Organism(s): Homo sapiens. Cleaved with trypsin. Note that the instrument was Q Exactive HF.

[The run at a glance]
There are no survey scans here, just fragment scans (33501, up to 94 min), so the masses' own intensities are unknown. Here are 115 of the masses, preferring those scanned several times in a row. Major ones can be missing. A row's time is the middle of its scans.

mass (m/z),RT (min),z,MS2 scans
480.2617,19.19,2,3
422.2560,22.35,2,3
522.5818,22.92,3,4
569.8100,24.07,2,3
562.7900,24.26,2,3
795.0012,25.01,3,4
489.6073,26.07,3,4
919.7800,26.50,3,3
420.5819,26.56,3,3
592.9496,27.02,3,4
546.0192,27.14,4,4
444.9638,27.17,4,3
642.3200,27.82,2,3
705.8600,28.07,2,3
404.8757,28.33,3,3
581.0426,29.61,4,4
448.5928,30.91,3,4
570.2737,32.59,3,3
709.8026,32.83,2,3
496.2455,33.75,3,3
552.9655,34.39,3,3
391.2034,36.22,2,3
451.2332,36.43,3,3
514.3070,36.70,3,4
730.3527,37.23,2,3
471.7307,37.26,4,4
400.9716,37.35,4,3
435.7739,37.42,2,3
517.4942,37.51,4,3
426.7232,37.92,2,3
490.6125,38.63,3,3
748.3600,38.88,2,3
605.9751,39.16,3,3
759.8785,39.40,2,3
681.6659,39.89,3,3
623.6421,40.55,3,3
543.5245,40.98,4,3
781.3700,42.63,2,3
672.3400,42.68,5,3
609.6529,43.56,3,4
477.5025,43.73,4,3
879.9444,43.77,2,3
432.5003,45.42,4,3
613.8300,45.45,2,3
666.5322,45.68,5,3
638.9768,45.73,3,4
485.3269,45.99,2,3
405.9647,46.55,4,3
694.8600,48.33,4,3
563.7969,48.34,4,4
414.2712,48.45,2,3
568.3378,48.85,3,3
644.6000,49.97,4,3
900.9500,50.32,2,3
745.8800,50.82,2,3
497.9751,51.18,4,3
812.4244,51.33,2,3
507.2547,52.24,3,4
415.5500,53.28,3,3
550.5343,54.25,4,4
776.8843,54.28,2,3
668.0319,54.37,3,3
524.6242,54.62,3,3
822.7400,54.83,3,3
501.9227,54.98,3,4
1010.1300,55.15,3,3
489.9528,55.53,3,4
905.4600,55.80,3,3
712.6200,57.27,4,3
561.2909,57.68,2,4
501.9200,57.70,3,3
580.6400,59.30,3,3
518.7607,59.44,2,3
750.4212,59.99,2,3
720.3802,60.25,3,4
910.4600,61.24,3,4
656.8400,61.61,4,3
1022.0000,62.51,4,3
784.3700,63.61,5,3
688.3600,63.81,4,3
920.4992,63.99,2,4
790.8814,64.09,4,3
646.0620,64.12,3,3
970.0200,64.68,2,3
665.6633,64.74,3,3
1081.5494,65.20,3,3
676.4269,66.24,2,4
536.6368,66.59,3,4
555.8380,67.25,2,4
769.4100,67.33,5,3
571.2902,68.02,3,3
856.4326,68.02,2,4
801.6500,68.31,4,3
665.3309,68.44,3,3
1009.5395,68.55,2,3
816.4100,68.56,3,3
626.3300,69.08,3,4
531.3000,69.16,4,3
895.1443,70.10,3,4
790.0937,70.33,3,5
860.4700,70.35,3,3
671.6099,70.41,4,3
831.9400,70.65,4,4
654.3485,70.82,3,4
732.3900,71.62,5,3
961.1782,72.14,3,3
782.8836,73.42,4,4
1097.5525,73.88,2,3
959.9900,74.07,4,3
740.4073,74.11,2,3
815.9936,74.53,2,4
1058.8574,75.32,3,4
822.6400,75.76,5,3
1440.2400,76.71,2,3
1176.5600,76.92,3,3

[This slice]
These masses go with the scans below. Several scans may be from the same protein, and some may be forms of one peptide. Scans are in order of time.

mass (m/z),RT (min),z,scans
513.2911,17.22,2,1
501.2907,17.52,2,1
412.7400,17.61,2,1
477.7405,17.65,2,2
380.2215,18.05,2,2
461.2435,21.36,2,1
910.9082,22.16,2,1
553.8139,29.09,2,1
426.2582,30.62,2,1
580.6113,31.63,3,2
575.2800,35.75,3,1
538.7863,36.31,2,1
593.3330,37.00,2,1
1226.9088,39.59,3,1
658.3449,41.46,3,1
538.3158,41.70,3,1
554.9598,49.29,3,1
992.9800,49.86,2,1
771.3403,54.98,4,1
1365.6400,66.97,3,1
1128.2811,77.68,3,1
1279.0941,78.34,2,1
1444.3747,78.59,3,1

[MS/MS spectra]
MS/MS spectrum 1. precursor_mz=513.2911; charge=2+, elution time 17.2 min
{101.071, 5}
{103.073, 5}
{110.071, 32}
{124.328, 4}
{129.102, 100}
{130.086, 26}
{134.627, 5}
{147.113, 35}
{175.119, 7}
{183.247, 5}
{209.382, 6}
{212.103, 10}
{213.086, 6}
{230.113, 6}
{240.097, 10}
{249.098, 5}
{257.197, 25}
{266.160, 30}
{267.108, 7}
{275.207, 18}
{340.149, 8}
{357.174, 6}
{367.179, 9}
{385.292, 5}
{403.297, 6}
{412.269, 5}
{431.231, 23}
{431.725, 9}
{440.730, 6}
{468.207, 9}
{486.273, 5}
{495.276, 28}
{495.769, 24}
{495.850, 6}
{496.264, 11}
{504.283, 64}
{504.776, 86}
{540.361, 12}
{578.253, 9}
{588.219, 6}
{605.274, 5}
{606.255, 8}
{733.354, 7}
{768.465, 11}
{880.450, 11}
Marked peaks:
y1-H2O 129.102
parent-NH3++ 504.776
parent-H2O++ 504.283
y1 147.113
H immonium 110.071
int(HK) 266.160
y1-NH3 130.086
y2-H2O 257.197
b7-H2O++ 431.231
y2 275.207
y4 540.361
y6 768.465
b2-H2O 240.097
b4-H2O 468.207
b7-NH3++ 431.725
b6-H2O++ 367.179
b5-NH3 606.255
b3-NH3 340.149
int(EH) 267.108
b6-H2O 733.354
y3 403.297
a2 230.113
b3 357.174
a1 101.071
y3-H2O 385.292
b5-H2O 605.274
int(EH-H2O) 249.098
First choice: QEVEHKKK
Assignment confidence: 99%
Protein: Myosin-11 (MYH11, P35749)

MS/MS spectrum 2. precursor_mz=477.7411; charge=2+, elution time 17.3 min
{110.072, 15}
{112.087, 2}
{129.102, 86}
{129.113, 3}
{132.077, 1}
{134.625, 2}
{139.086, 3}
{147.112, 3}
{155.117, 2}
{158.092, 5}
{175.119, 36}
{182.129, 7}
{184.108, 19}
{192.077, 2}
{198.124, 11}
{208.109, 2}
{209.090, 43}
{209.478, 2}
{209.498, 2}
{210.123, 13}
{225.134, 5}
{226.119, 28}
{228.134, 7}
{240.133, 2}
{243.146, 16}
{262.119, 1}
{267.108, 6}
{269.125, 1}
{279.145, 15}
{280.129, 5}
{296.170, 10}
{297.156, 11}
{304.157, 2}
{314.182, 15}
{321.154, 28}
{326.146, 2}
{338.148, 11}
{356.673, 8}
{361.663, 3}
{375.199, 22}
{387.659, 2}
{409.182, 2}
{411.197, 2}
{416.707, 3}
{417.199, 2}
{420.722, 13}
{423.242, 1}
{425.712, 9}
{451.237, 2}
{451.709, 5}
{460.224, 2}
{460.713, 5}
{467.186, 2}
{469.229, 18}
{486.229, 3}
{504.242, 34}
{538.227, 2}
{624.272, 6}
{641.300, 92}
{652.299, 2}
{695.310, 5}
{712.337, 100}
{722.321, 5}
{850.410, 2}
Marked peaks:
y6 712.337
y5 641.300
y1 175.119
y4 504.242
b2-NH3 226.119
y5++ 321.154
y3 375.199
parent-NH3++ 469.229
b2 243.146
H immonium 110.072
b3 314.182
y7++ 420.722
int(AHE) 338.148
b3-NH3 297.156
b3-H2O 296.170
y6++ 356.673
y5-NH3 624.272
int(HE) 267.108
y6-NH3 695.310
b2-H2O 225.134
y1-NH3 158.092
R immonium 129.113
y4-H2O 486.229
int(HEAE) 467.186
R-NH3 immonium 112.087
b4 451.237
int(AHEA) 409.182
First choice: NKAHEAER
Assignment confidence: 99%
Protein: Laminin subunit gamma-1 (LAMC1, P11047)

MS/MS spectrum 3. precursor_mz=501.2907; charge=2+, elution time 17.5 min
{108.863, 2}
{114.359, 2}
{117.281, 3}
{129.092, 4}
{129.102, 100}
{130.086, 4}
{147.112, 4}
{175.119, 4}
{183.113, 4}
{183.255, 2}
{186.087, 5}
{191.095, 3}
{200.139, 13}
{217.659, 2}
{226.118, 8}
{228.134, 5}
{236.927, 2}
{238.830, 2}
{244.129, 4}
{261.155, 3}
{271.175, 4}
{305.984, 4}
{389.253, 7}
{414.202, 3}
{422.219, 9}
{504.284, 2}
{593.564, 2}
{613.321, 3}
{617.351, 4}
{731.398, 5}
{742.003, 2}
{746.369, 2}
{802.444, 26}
Marked peaks:
y1-H2O 129.102
y7 802.444
b2 200.139
y3 389.253
y6 731.398
y1 147.112
y2-NH3 244.129
y1-NH3 130.086
b3 271.175
y5 617.351
b2-NH3 183.113
y2 261.155
b6 613.321
y4 504.284
First choice: AKANLDKNK
Assignment confidence: 99%
Protein: Myosin-11 (MYH11, P35749)

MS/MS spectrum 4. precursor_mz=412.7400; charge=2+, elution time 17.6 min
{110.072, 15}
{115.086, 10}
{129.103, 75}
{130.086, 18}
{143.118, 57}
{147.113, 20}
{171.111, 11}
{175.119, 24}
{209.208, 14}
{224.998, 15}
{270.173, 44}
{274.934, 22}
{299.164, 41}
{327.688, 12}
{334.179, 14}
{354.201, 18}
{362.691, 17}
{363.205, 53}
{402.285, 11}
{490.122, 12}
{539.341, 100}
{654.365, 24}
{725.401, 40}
Marked peaks:
y4 539.341
y1-H2O 129.103
a2 143.118
y6++ 363.205
y4++ 270.173
y6 725.401
y5 654.365
y1 147.113
y1-NH3 130.086
y6-H2O++ 354.201
H immonium 110.072
y5++ 327.688
y3 402.285
b2 171.111
First choice: VADHRVK
Assignment confidence: 99%
Protein: Laminin subunit gamma-1 (LAMC1, P11047)

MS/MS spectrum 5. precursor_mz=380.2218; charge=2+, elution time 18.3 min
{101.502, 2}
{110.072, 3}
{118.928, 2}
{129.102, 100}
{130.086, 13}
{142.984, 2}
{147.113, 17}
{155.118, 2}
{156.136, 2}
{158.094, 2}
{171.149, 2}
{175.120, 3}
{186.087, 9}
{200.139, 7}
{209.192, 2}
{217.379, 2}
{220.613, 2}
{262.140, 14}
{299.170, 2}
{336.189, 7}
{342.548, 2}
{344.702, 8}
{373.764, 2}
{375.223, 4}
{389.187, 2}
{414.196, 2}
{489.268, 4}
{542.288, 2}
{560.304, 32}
Compared with scan 3, this peptide measures about 242.14 Da lighter. Recurring here: scan 3's b2 and y1. Moved by the same mass: scan 3's y4 to 262.140 (y2 here), y5 to 375.223 (y3 here), y6 to 489.268 (y4 here), y7 to 560.304 (y5 here).
Marked peaks:
y1-H2O 129.102
y5 560.304
y1 147.113
y2 262.140
y1-NH3 130.086
int(AN) 186.087
y6++ 344.702
b2 200.139
y6-NH3++ 336.189
y3 375.223
y4 489.268
int(ANLD) 414.196
int(ANL) 299.170
y5-H2O 542.288
int(AN-CO) 158.094
First choice: AKANLDK
Assignment confidence: 99%
Protein: Myosin-11 (MYH11, P35749)

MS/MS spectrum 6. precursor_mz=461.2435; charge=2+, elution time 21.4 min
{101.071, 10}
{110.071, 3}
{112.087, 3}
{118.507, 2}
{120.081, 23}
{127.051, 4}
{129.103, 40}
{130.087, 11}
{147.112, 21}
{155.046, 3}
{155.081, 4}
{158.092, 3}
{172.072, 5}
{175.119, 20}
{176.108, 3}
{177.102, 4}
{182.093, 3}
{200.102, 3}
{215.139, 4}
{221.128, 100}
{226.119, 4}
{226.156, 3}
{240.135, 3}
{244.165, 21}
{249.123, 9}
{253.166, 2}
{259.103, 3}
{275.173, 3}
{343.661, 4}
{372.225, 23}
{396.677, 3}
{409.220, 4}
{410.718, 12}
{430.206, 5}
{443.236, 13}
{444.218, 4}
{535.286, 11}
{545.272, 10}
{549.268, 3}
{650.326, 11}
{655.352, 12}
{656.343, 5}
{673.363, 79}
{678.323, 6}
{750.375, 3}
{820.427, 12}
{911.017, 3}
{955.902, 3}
Marked peaks:
a2 221.128
y6 673.363
y1-H2O 129.103
F immonium 120.081
y1 147.112
y2 244.165
y7 820.427
y6-H2O 655.352
y7++ 410.718
a6 650.326
y1-NH3 130.087
b2 249.123
b6 678.323
int(GSRE) 430.206
y6-NH3 656.343
b5 549.268
y2-H2O 226.156
R-NH3 immonium 112.087
First choice: TFGSREPK
Assignment confidence: 99%
Protein: Tensin-3 (TNS3, Q68CZ2)

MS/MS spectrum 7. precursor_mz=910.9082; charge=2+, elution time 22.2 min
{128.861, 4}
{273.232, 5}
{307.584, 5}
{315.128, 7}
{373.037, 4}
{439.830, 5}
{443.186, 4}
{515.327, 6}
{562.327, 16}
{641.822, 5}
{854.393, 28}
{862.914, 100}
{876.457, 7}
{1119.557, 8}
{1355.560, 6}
Marked peaks:
b3 315.128
b4 443.186
First choice: DAQQDARDKMEDIER picked at isotope +1
Assignment confidence: 40%
Could also be: DAQQ(deam)DARDKMEDIER, 10%
Either deamidation, or the instrument picked a heavier isotope.
Protein: Structural maintenance of chromosomes protein 3 (SMC3, Q9UQE7), if the peptide is right

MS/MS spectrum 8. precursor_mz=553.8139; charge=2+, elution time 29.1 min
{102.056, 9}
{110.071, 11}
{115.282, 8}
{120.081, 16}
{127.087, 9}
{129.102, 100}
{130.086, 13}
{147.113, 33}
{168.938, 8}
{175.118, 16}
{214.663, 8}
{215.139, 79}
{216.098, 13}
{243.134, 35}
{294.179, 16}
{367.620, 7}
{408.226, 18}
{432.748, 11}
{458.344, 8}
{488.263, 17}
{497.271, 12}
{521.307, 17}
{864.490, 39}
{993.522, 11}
Marked peaks:
y1-H2O 129.102
a2 215.139
y7 864.490
b2 243.134
y1 147.113
y3 408.226
y8-H2O++ 488.263
y4 521.307
F immonium 120.081
y2 294.179
y1-NH3 130.086
int(SQ) 216.098
y8++ 497.271
y8 993.522
y7++ 432.748
E immonium 102.056
First choice: IESQKLNFK
Assignment confidence: 99%
Protein: Microtubule-associated protein 4 (MAP4, P27816)

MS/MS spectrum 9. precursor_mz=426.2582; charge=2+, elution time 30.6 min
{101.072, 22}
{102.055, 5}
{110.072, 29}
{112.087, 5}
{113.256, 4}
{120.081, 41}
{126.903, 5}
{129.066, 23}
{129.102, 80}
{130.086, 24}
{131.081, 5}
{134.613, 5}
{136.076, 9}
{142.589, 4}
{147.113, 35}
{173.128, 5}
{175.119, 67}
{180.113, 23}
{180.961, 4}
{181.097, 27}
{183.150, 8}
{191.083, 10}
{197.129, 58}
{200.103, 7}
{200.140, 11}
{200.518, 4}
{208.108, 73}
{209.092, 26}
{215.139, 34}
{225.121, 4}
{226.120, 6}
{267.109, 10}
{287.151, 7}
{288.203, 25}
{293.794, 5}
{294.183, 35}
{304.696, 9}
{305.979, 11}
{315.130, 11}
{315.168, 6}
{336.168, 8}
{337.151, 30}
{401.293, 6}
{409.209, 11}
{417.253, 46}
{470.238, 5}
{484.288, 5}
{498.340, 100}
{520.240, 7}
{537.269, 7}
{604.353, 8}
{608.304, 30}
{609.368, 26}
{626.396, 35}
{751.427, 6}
Marked peaks:
y4 498.340
b2-H2O 208.108
y1 175.119
parent-H2O++ 417.253
y5 626.396
b3-NH3 337.151
b2-NH3 209.092
y5-NH3 609.368
y2 288.203
a1 101.072
b3-H2O 336.168
b2 226.120
y3 401.293
R-NH3 immonium 112.087
First choice: QPQPLLR
Assignment confidence: 99%
Protein: Tensin-3 (TNS3, Q68CZ2)

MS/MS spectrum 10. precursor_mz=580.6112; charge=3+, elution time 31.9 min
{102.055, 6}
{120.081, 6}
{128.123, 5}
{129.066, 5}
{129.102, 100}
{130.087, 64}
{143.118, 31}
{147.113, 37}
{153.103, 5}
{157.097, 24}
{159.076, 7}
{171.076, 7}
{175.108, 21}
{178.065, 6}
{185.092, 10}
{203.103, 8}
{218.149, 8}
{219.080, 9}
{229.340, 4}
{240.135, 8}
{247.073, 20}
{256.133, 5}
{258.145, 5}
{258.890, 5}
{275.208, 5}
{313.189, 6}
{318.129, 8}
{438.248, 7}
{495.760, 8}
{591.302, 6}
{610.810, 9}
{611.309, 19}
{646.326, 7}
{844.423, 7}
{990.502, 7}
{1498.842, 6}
Marked peaks:
y1-H2O 129.102
y1-NH3 130.087
y1 147.113
a2 175.108
b2-H2O 185.092
y11++ 610.810
b3 318.129
y2 218.149
b2 203.103
y12++ 646.326
E immonium 102.055
int(PSK) 313.189
First choice: TTDMAPSKETEM(ox)ALAK
Assignment confidence: 90%
Protein: Microtubule-associated protein 4 (MAP4, P27816)

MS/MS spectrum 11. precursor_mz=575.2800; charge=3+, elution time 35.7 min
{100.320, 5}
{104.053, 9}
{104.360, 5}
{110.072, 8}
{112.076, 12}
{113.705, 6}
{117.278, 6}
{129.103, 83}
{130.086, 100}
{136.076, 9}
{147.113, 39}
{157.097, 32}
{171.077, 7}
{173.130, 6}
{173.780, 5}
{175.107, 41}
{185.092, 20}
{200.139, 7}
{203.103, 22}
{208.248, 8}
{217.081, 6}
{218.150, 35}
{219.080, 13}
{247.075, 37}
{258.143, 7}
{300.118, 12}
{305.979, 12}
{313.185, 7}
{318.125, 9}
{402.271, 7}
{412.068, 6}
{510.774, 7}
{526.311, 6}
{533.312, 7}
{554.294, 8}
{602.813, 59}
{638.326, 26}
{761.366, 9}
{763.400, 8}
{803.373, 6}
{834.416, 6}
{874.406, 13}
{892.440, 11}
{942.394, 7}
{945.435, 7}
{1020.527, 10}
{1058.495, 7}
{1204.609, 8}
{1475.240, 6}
Relative to scan 10, this peptide measures about 15.99 Da lighter. Shared peaks include scan 10's b2, b3, y1 and y2. Moved by the same mass, divided by the ion's charge: scan 10's y11++ to 602.813, y12++ to 638.326.
Marked peaks:
y1-NH3 130.086
y1-H2O 129.103
y11++ 602.813
a2 175.107
y1 147.113
int(DM) 247.075
y2 218.150
y12++ 638.326
b2 203.103
b2-H2O 185.092
int(DM-CO) 219.080
b3-H2O 300.118
y8 892.440
y9 1020.527
M immonium 104.053
b3 318.125
y14++ 761.366
y11 1204.609
y7 763.400
y10++ 554.294
y9++ 510.774
y4 402.271
y5 533.312
y2-H2O 200.139
int(KE) 258.143
int(PSK) 313.185
y15-NH3++ 803.373
int(TD) 217.081
First choice: TTDMAPSKETEMALAK
Assignment confidence: 99%
Protein: Microtubule-associated protein 4 (MAP4, P27816)

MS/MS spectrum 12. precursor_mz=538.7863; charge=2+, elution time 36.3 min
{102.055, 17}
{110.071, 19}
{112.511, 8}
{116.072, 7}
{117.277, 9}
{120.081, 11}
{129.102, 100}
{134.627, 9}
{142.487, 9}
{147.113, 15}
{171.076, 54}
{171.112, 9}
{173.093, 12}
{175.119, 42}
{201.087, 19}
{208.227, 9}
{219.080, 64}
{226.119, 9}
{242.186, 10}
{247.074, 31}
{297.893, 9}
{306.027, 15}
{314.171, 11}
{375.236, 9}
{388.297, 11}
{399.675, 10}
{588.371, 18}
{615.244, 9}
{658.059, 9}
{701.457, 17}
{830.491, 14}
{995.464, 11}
Marked peaks:
y1-H2O 129.102
a2 219.080
b2 247.074
y5 588.371
E immonium 102.055
y6 701.457
y1 147.113
y7 830.491
int(EIA) 314.171
y3 388.297
First choice: DMEIAELKK
Assignment confidence: 99%
Protein: Thyroid receptor-interacting protein 11 (TRIP11, Q15643)

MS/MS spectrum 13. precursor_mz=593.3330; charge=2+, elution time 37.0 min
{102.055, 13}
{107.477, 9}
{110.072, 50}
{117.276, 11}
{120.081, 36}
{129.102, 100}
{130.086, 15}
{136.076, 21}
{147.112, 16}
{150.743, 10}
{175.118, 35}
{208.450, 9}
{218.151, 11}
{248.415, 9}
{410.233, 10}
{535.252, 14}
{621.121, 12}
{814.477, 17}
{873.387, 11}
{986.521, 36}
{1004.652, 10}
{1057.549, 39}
Marked peaks:
y10 1057.549
y9 986.521
y1 175.118
y7 814.477
E immonium 102.055
First choice: KAGDLANELVR
Assignment confidence: 90%
Protein: Tensin-3 (TNS3, Q68CZ2)

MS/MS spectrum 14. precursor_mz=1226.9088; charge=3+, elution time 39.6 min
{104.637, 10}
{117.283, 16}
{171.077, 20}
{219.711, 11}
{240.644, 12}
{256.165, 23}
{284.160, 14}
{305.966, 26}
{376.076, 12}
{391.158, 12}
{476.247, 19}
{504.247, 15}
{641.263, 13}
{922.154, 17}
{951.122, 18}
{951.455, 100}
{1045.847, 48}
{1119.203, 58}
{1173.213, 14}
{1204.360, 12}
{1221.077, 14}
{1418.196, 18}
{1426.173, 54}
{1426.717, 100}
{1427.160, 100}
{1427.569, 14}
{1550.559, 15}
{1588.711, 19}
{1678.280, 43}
Marked peaks: none made
First choice: unassigned

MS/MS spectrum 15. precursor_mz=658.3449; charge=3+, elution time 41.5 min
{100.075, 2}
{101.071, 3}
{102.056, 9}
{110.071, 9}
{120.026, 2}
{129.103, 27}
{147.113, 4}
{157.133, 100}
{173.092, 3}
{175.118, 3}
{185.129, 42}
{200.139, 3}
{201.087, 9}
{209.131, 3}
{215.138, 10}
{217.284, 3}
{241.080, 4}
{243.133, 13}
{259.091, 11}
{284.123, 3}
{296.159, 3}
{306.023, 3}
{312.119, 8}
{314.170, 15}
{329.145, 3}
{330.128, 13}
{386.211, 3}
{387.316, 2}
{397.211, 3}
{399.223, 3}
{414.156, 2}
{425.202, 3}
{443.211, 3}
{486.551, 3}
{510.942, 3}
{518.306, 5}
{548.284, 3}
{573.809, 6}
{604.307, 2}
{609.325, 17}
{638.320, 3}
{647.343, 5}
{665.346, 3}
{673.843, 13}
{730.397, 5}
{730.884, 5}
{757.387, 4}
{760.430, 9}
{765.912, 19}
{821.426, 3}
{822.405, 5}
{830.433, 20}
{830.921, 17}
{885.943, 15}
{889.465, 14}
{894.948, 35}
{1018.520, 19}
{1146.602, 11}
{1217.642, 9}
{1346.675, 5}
Marked peaks:
a2 157.133
b2 185.129
y15++ 894.948
y1-H2O 129.103
y14++ 830.433
y8 1018.520
y13++ 765.912
y10++ 609.325
b3 314.170
y15-H2O++ 885.943
y7 889.465
y11++ 673.843
int(EEA) 330.128
int(LE) 243.133
int(EE) 259.091
y9 1146.602
int(LE-CO) 215.138
y6 760.430
y10 1217.642
int(EA) 201.087
E immonium 102.056
int(EEA-H2O) 312.119
y9++ 573.809
y5 647.343
y12++ 730.397
y11 1346.675
y4 518.306
y13-NH3++ 757.387
y1 147.113
int(EE-H2O) 241.080
y14-H2O++ 821.426
y11-NH3++ 665.346
b4-H2O 425.202
b3-H2O 296.159
int(AK) 200.139
y3-NH3++ 173.092
b4 443.211
First choice: ALEEALEAKEELERTNK
Assignment confidence: 99%
Protein: Myosin-11 (MYH11, P35749)

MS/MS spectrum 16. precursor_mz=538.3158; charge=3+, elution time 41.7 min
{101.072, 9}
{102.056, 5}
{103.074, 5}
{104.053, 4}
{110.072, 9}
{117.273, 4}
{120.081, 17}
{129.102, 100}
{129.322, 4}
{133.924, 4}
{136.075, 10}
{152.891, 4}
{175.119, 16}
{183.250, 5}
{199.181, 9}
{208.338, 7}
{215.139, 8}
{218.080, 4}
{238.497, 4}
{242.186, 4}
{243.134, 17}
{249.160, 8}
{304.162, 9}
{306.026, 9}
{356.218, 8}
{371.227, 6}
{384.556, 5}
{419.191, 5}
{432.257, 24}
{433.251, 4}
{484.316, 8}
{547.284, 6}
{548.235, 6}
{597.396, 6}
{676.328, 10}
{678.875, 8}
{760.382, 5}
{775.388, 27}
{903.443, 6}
Marked peaks:
y1-H2O 129.102
y6 775.388
y3 432.257
y5 676.328
Q immonium 101.072
b4 484.316
int(EIL) 356.218
b5 597.396
y7 903.443
y4 547.284
b3 371.227
E immonium 102.056
b2 242.186
First choice: LKEILLQVEDERK
Assignment confidence: 99%
Protein: Myosin-11 (MYH11, P35749)

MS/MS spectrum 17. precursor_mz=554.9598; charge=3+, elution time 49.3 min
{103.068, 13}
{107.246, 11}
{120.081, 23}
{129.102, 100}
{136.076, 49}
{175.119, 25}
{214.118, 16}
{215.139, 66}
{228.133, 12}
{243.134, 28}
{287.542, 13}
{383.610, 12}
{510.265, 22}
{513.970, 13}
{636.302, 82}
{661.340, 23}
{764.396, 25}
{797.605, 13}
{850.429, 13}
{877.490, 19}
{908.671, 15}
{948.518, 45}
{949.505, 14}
Marked peaks:
y5 636.302
a2 215.139
y8 948.518
b2 243.134
y6 764.396
y1 175.119
y11++ 661.340
F immonium 120.081
y7 877.490
int(VN) 214.118
First choice: LEVNMQALKGQFER
Assignment confidence: 99%
Protein: Myosin-11 (MYH11, P35749)

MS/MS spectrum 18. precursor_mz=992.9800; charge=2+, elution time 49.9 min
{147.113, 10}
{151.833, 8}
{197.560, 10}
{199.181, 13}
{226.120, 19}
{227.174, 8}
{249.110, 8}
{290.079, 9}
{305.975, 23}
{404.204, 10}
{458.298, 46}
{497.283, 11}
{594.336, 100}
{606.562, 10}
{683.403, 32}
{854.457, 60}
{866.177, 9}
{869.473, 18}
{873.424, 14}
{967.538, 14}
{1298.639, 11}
Marked peaks:
y5 594.336
y7 854.457
int(PQ) 226.120
y8 967.538
a2 199.181
y11 1298.639
y4 497.283
b2 227.174
First choice: ILDESEDTDLPYPPPQR
Assignment confidence: 90%
Protein: Dysferlin (DYSF, O75923)

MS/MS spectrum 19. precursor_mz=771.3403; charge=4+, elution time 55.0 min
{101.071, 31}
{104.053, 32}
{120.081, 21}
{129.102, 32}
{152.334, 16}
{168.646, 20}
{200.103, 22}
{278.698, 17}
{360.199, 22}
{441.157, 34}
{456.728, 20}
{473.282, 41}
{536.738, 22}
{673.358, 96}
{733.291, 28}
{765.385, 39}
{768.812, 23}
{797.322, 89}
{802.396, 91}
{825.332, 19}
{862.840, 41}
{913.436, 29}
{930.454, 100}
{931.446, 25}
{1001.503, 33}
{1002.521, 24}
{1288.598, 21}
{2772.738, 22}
Marked peaks:
y8 930.454
y6 673.358
y7 802.396
b14++ 797.322
y4 473.282
b15++ 862.840
y9 1001.503
M immonium 104.053
Q immonium 101.071
y8-NH3 913.436
b12++ 733.291
b13++ 768.812
b9++ 536.738
y3 360.199
int(QA) 200.103
y8-H2O++ 456.728
First choice: RKQDDADQDMMMAGMASQAAQEAEINAR
Assignment confidence: 90%
Protein: Laminin subunit gamma-1 (LAMC1, P11047)

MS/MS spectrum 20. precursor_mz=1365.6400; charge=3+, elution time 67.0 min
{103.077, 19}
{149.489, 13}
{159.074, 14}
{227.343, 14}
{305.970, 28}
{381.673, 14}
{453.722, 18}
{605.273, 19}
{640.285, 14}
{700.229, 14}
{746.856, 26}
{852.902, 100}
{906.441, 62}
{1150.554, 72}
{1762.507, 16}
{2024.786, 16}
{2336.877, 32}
Marked peaks:
y15++ 852.902
y21++ 1150.554
y7 906.441
y13++ 746.856
y10++ 605.273
y7++ 453.722
First choice: SSQNSLLSDGFGSNVGEDPQGTLVPDLGLGMDGPYERER picked at isotope +1
Assignment confidence: 35%
Could also be: SSQN(deam)SLLSDGFGSNVGEDPQGTLVPDLGLGMDGPYERER, 10%; SSQNSLLSDGFGSN(deam)VGEDPQGTLVPDLGLGMDGPYERER, 10%
Either deamidation, or the instrument picked a heavier isotope.
Protein: Tensin-3 (TNS3, Q68CZ2), if the peptide is right

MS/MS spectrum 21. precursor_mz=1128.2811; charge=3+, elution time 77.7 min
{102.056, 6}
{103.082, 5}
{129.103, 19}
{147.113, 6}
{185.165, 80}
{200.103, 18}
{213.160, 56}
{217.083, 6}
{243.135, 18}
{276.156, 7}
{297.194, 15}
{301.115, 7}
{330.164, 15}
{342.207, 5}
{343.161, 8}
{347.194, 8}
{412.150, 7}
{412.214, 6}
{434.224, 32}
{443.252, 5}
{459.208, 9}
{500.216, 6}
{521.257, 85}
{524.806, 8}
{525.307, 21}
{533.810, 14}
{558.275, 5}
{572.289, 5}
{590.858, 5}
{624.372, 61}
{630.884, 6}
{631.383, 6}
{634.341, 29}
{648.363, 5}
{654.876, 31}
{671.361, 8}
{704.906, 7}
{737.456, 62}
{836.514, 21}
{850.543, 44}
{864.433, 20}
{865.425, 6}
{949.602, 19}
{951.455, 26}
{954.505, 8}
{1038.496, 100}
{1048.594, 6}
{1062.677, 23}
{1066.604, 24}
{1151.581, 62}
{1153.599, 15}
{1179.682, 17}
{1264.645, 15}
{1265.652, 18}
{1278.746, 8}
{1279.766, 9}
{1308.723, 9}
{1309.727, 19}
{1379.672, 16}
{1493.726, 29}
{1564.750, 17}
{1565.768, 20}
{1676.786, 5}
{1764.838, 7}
Marked peaks:
y10 1038.496
y5 521.257
a2 185.165
y11 1151.581
b7 737.456
b6 624.372
b2 213.160
y4 434.224
y14 1493.726
y6 634.341
y9 951.455
b10 1062.677
int(PAKDL) 525.307
b8 836.514
y8 864.433
y1-H2O 129.103
b9 949.602
int(AQ) 200.103
y24-NH3++ 1265.652
int(EI) 243.135
y15 1564.750
y13 1379.672
int(PAK) 297.194
y12 1264.645
y3-NH3 330.164
int(SEIE) 459.208
b12 1278.746
y3 347.194
int(NDI) 343.161
int(AND) 301.115
y2 276.156
b12-NH3++ 631.383
E immonium 102.056
int(SE) 217.083
y1 147.113
b12-H2O++ 630.884
int(LLSE) 443.252
First choice: IVPAKDLVLLSEIEVAQANDIISSTEISSAEK
Assignment confidence: 99%
Protein: Microtubule-associated protein 4 (MAP4, P27816)

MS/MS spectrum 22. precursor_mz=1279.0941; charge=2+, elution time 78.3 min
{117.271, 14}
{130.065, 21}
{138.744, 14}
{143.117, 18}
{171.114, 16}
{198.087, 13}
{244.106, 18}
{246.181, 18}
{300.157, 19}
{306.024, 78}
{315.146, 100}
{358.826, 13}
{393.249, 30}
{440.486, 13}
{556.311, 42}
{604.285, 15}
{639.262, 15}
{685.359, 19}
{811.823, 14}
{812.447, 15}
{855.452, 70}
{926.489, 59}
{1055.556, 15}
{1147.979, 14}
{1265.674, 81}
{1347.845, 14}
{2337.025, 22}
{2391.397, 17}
Marked peaks:
b3 315.146
y11 1265.674
y7 855.452
y8 926.489
y4 556.311
y3 393.249
y5 685.359
int(GLE) 300.157
y2 246.181
int(GL-CO) 143.117
int(WG) 244.106
int(GL) 171.114
y9 1055.556
First choice: AWGLEMNC(cam)DTNPLEAGLEYFVK
Assignment confidence: 90%
Protein: Dimethylglycine dehydrogenase, mitochondrial (DMGDH, Q9UI17)

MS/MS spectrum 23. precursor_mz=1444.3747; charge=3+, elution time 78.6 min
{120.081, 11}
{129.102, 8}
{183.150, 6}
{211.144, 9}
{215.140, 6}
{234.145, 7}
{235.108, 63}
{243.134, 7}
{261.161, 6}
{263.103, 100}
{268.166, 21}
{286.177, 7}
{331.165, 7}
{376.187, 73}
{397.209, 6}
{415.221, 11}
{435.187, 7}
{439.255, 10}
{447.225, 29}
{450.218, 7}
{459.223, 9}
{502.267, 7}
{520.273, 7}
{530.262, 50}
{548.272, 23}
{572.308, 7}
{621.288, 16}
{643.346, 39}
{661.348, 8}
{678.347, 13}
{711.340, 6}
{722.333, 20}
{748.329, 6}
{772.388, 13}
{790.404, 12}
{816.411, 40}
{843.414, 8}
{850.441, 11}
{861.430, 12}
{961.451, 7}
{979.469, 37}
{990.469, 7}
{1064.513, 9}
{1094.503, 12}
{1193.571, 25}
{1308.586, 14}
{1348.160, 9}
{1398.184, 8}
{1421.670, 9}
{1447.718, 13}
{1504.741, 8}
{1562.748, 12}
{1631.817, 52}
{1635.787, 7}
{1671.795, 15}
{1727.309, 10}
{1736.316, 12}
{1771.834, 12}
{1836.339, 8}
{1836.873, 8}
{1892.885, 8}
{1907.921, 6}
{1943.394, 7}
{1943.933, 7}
Marked peaks:
b2 263.103
b3 376.187
a2 235.108
y15 1631.817
b5-H2O 530.262
y15++ 816.411
b6-H2O 643.346
y9 979.469
b4 447.225
y11 1193.571
b5 548.272
int(IAT-H2O) 268.166
y7 722.333
y6 621.288
y12 1308.586
b7-H2O 772.388
b8 861.430
y10 1094.503
b7 790.404
y8 850.441
F immonium 120.081
int(ATLE) 415.221
y32-NH3++ 1727.309
int(PLLD) 439.255
y13 1421.670
y25++ 1348.160
int(IP) 211.144
b8-H2O 843.414
b6 661.348
y28++ 1504.741
y1-H2O 129.102
y2 234.145
y4 450.218
y9-H2O 961.451
b9 990.469
int(LE) 243.134
int(IAT) 286.177
a5 520.273
y30++ 1635.787
int(FI) 261.161
y13++ 711.340
int(TL) 215.140
int(IP-CO) 183.150
First choice: DFIATLEAEAFDDVVGETVGKTDYIPLLDVDEKTGNSESK
Assignment confidence: 99%
Protein: Microtubule-associated protein 4 (MAP4, P27816)

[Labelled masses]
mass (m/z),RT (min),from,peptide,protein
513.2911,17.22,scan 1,QEVEHKKK,MYH11
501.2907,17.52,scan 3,AKANLDKNK,MYH11
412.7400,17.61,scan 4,VADHRVK,LAMC1
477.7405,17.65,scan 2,NKAHEAER,LAMC1
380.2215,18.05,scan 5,AKANLDK,MYH11
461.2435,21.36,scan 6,TFGSREPK,TNS3
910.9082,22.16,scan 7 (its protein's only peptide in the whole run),DAQQDARDKMEDIER picked at isotope +1 (only a guess),"SMC3, if the peptide is right (rests on one peptide)"
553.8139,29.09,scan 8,IESQKLNFK,MAP4
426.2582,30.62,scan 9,QPQPLLR,TNS3
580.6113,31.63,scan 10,TTDMAPSKETEM(ox)ALAK,MAP4
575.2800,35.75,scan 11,TTDMAPSKETEMALAK,MAP4
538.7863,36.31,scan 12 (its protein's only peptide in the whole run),DMEIAELKK,TRIP11 (rests on one peptide)
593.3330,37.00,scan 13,KAGDLANELVR,TNS3
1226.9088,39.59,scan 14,unknown,-
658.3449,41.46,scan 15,ALEEALEAKEELERTNK,MYH11
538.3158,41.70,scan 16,LKEILLQVEDERK,MYH11
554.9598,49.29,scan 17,LEVNMQALKGQFER,MYH11
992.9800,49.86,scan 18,ILDESEDTDLPYPPPQR,DYSF
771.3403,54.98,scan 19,RKQDDADQDMMMAGMASQAAQEAEINAR,LAMC1
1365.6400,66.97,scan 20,SSQNSLLSDGFGSNVGEDPQGTLVPDLGLGMDGPYERER picked at isotope +1 (only a guess),"TNS3, if the peptide is right"
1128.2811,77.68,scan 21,IVPAKDLVLLSEIEVAQANDIISSTEISSAEK,MAP4
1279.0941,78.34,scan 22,AWGLEMNC(cam)DTNPLEAGLEYFVK,DMGDH
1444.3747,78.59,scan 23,DFIATLEAEAFDDVVGETVGKTDYIPLLDVDEKTGNSESK,MAP4

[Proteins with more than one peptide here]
- Scans 1, 3, 5, 15, 16 and 17: 6 peptides of Myosin-11 (MYH11, P35749). These scans cover residues 1218-1226, 1248-1255, 1491-1507, 1565-1578 and 1851-1863 of its 1972 residues.
- Scans 2, 4 and 19: 3 peptides of Laminin subunit gamma-1 (LAMC1, P11047). These scans cover residues 1042-1048, 1424-1431 and 1477-1504 of its 1609 residues.
- Scans 6, 9 and 13: 3 peptides of Tensin-3 (TNS3, Q68CZ2). These scans cover residues 554-568 and 1225-1235 of its 1445 residues. Scan 20 may belong here too.
- Scans 8, 10, 11, 21 and 23: 4 peptides of Microtubule-associated protein 4 (MAP4, P27816). These scans cover residues 24-63, 247-262, 404-435 and 1056-1064 of its 1152 residues.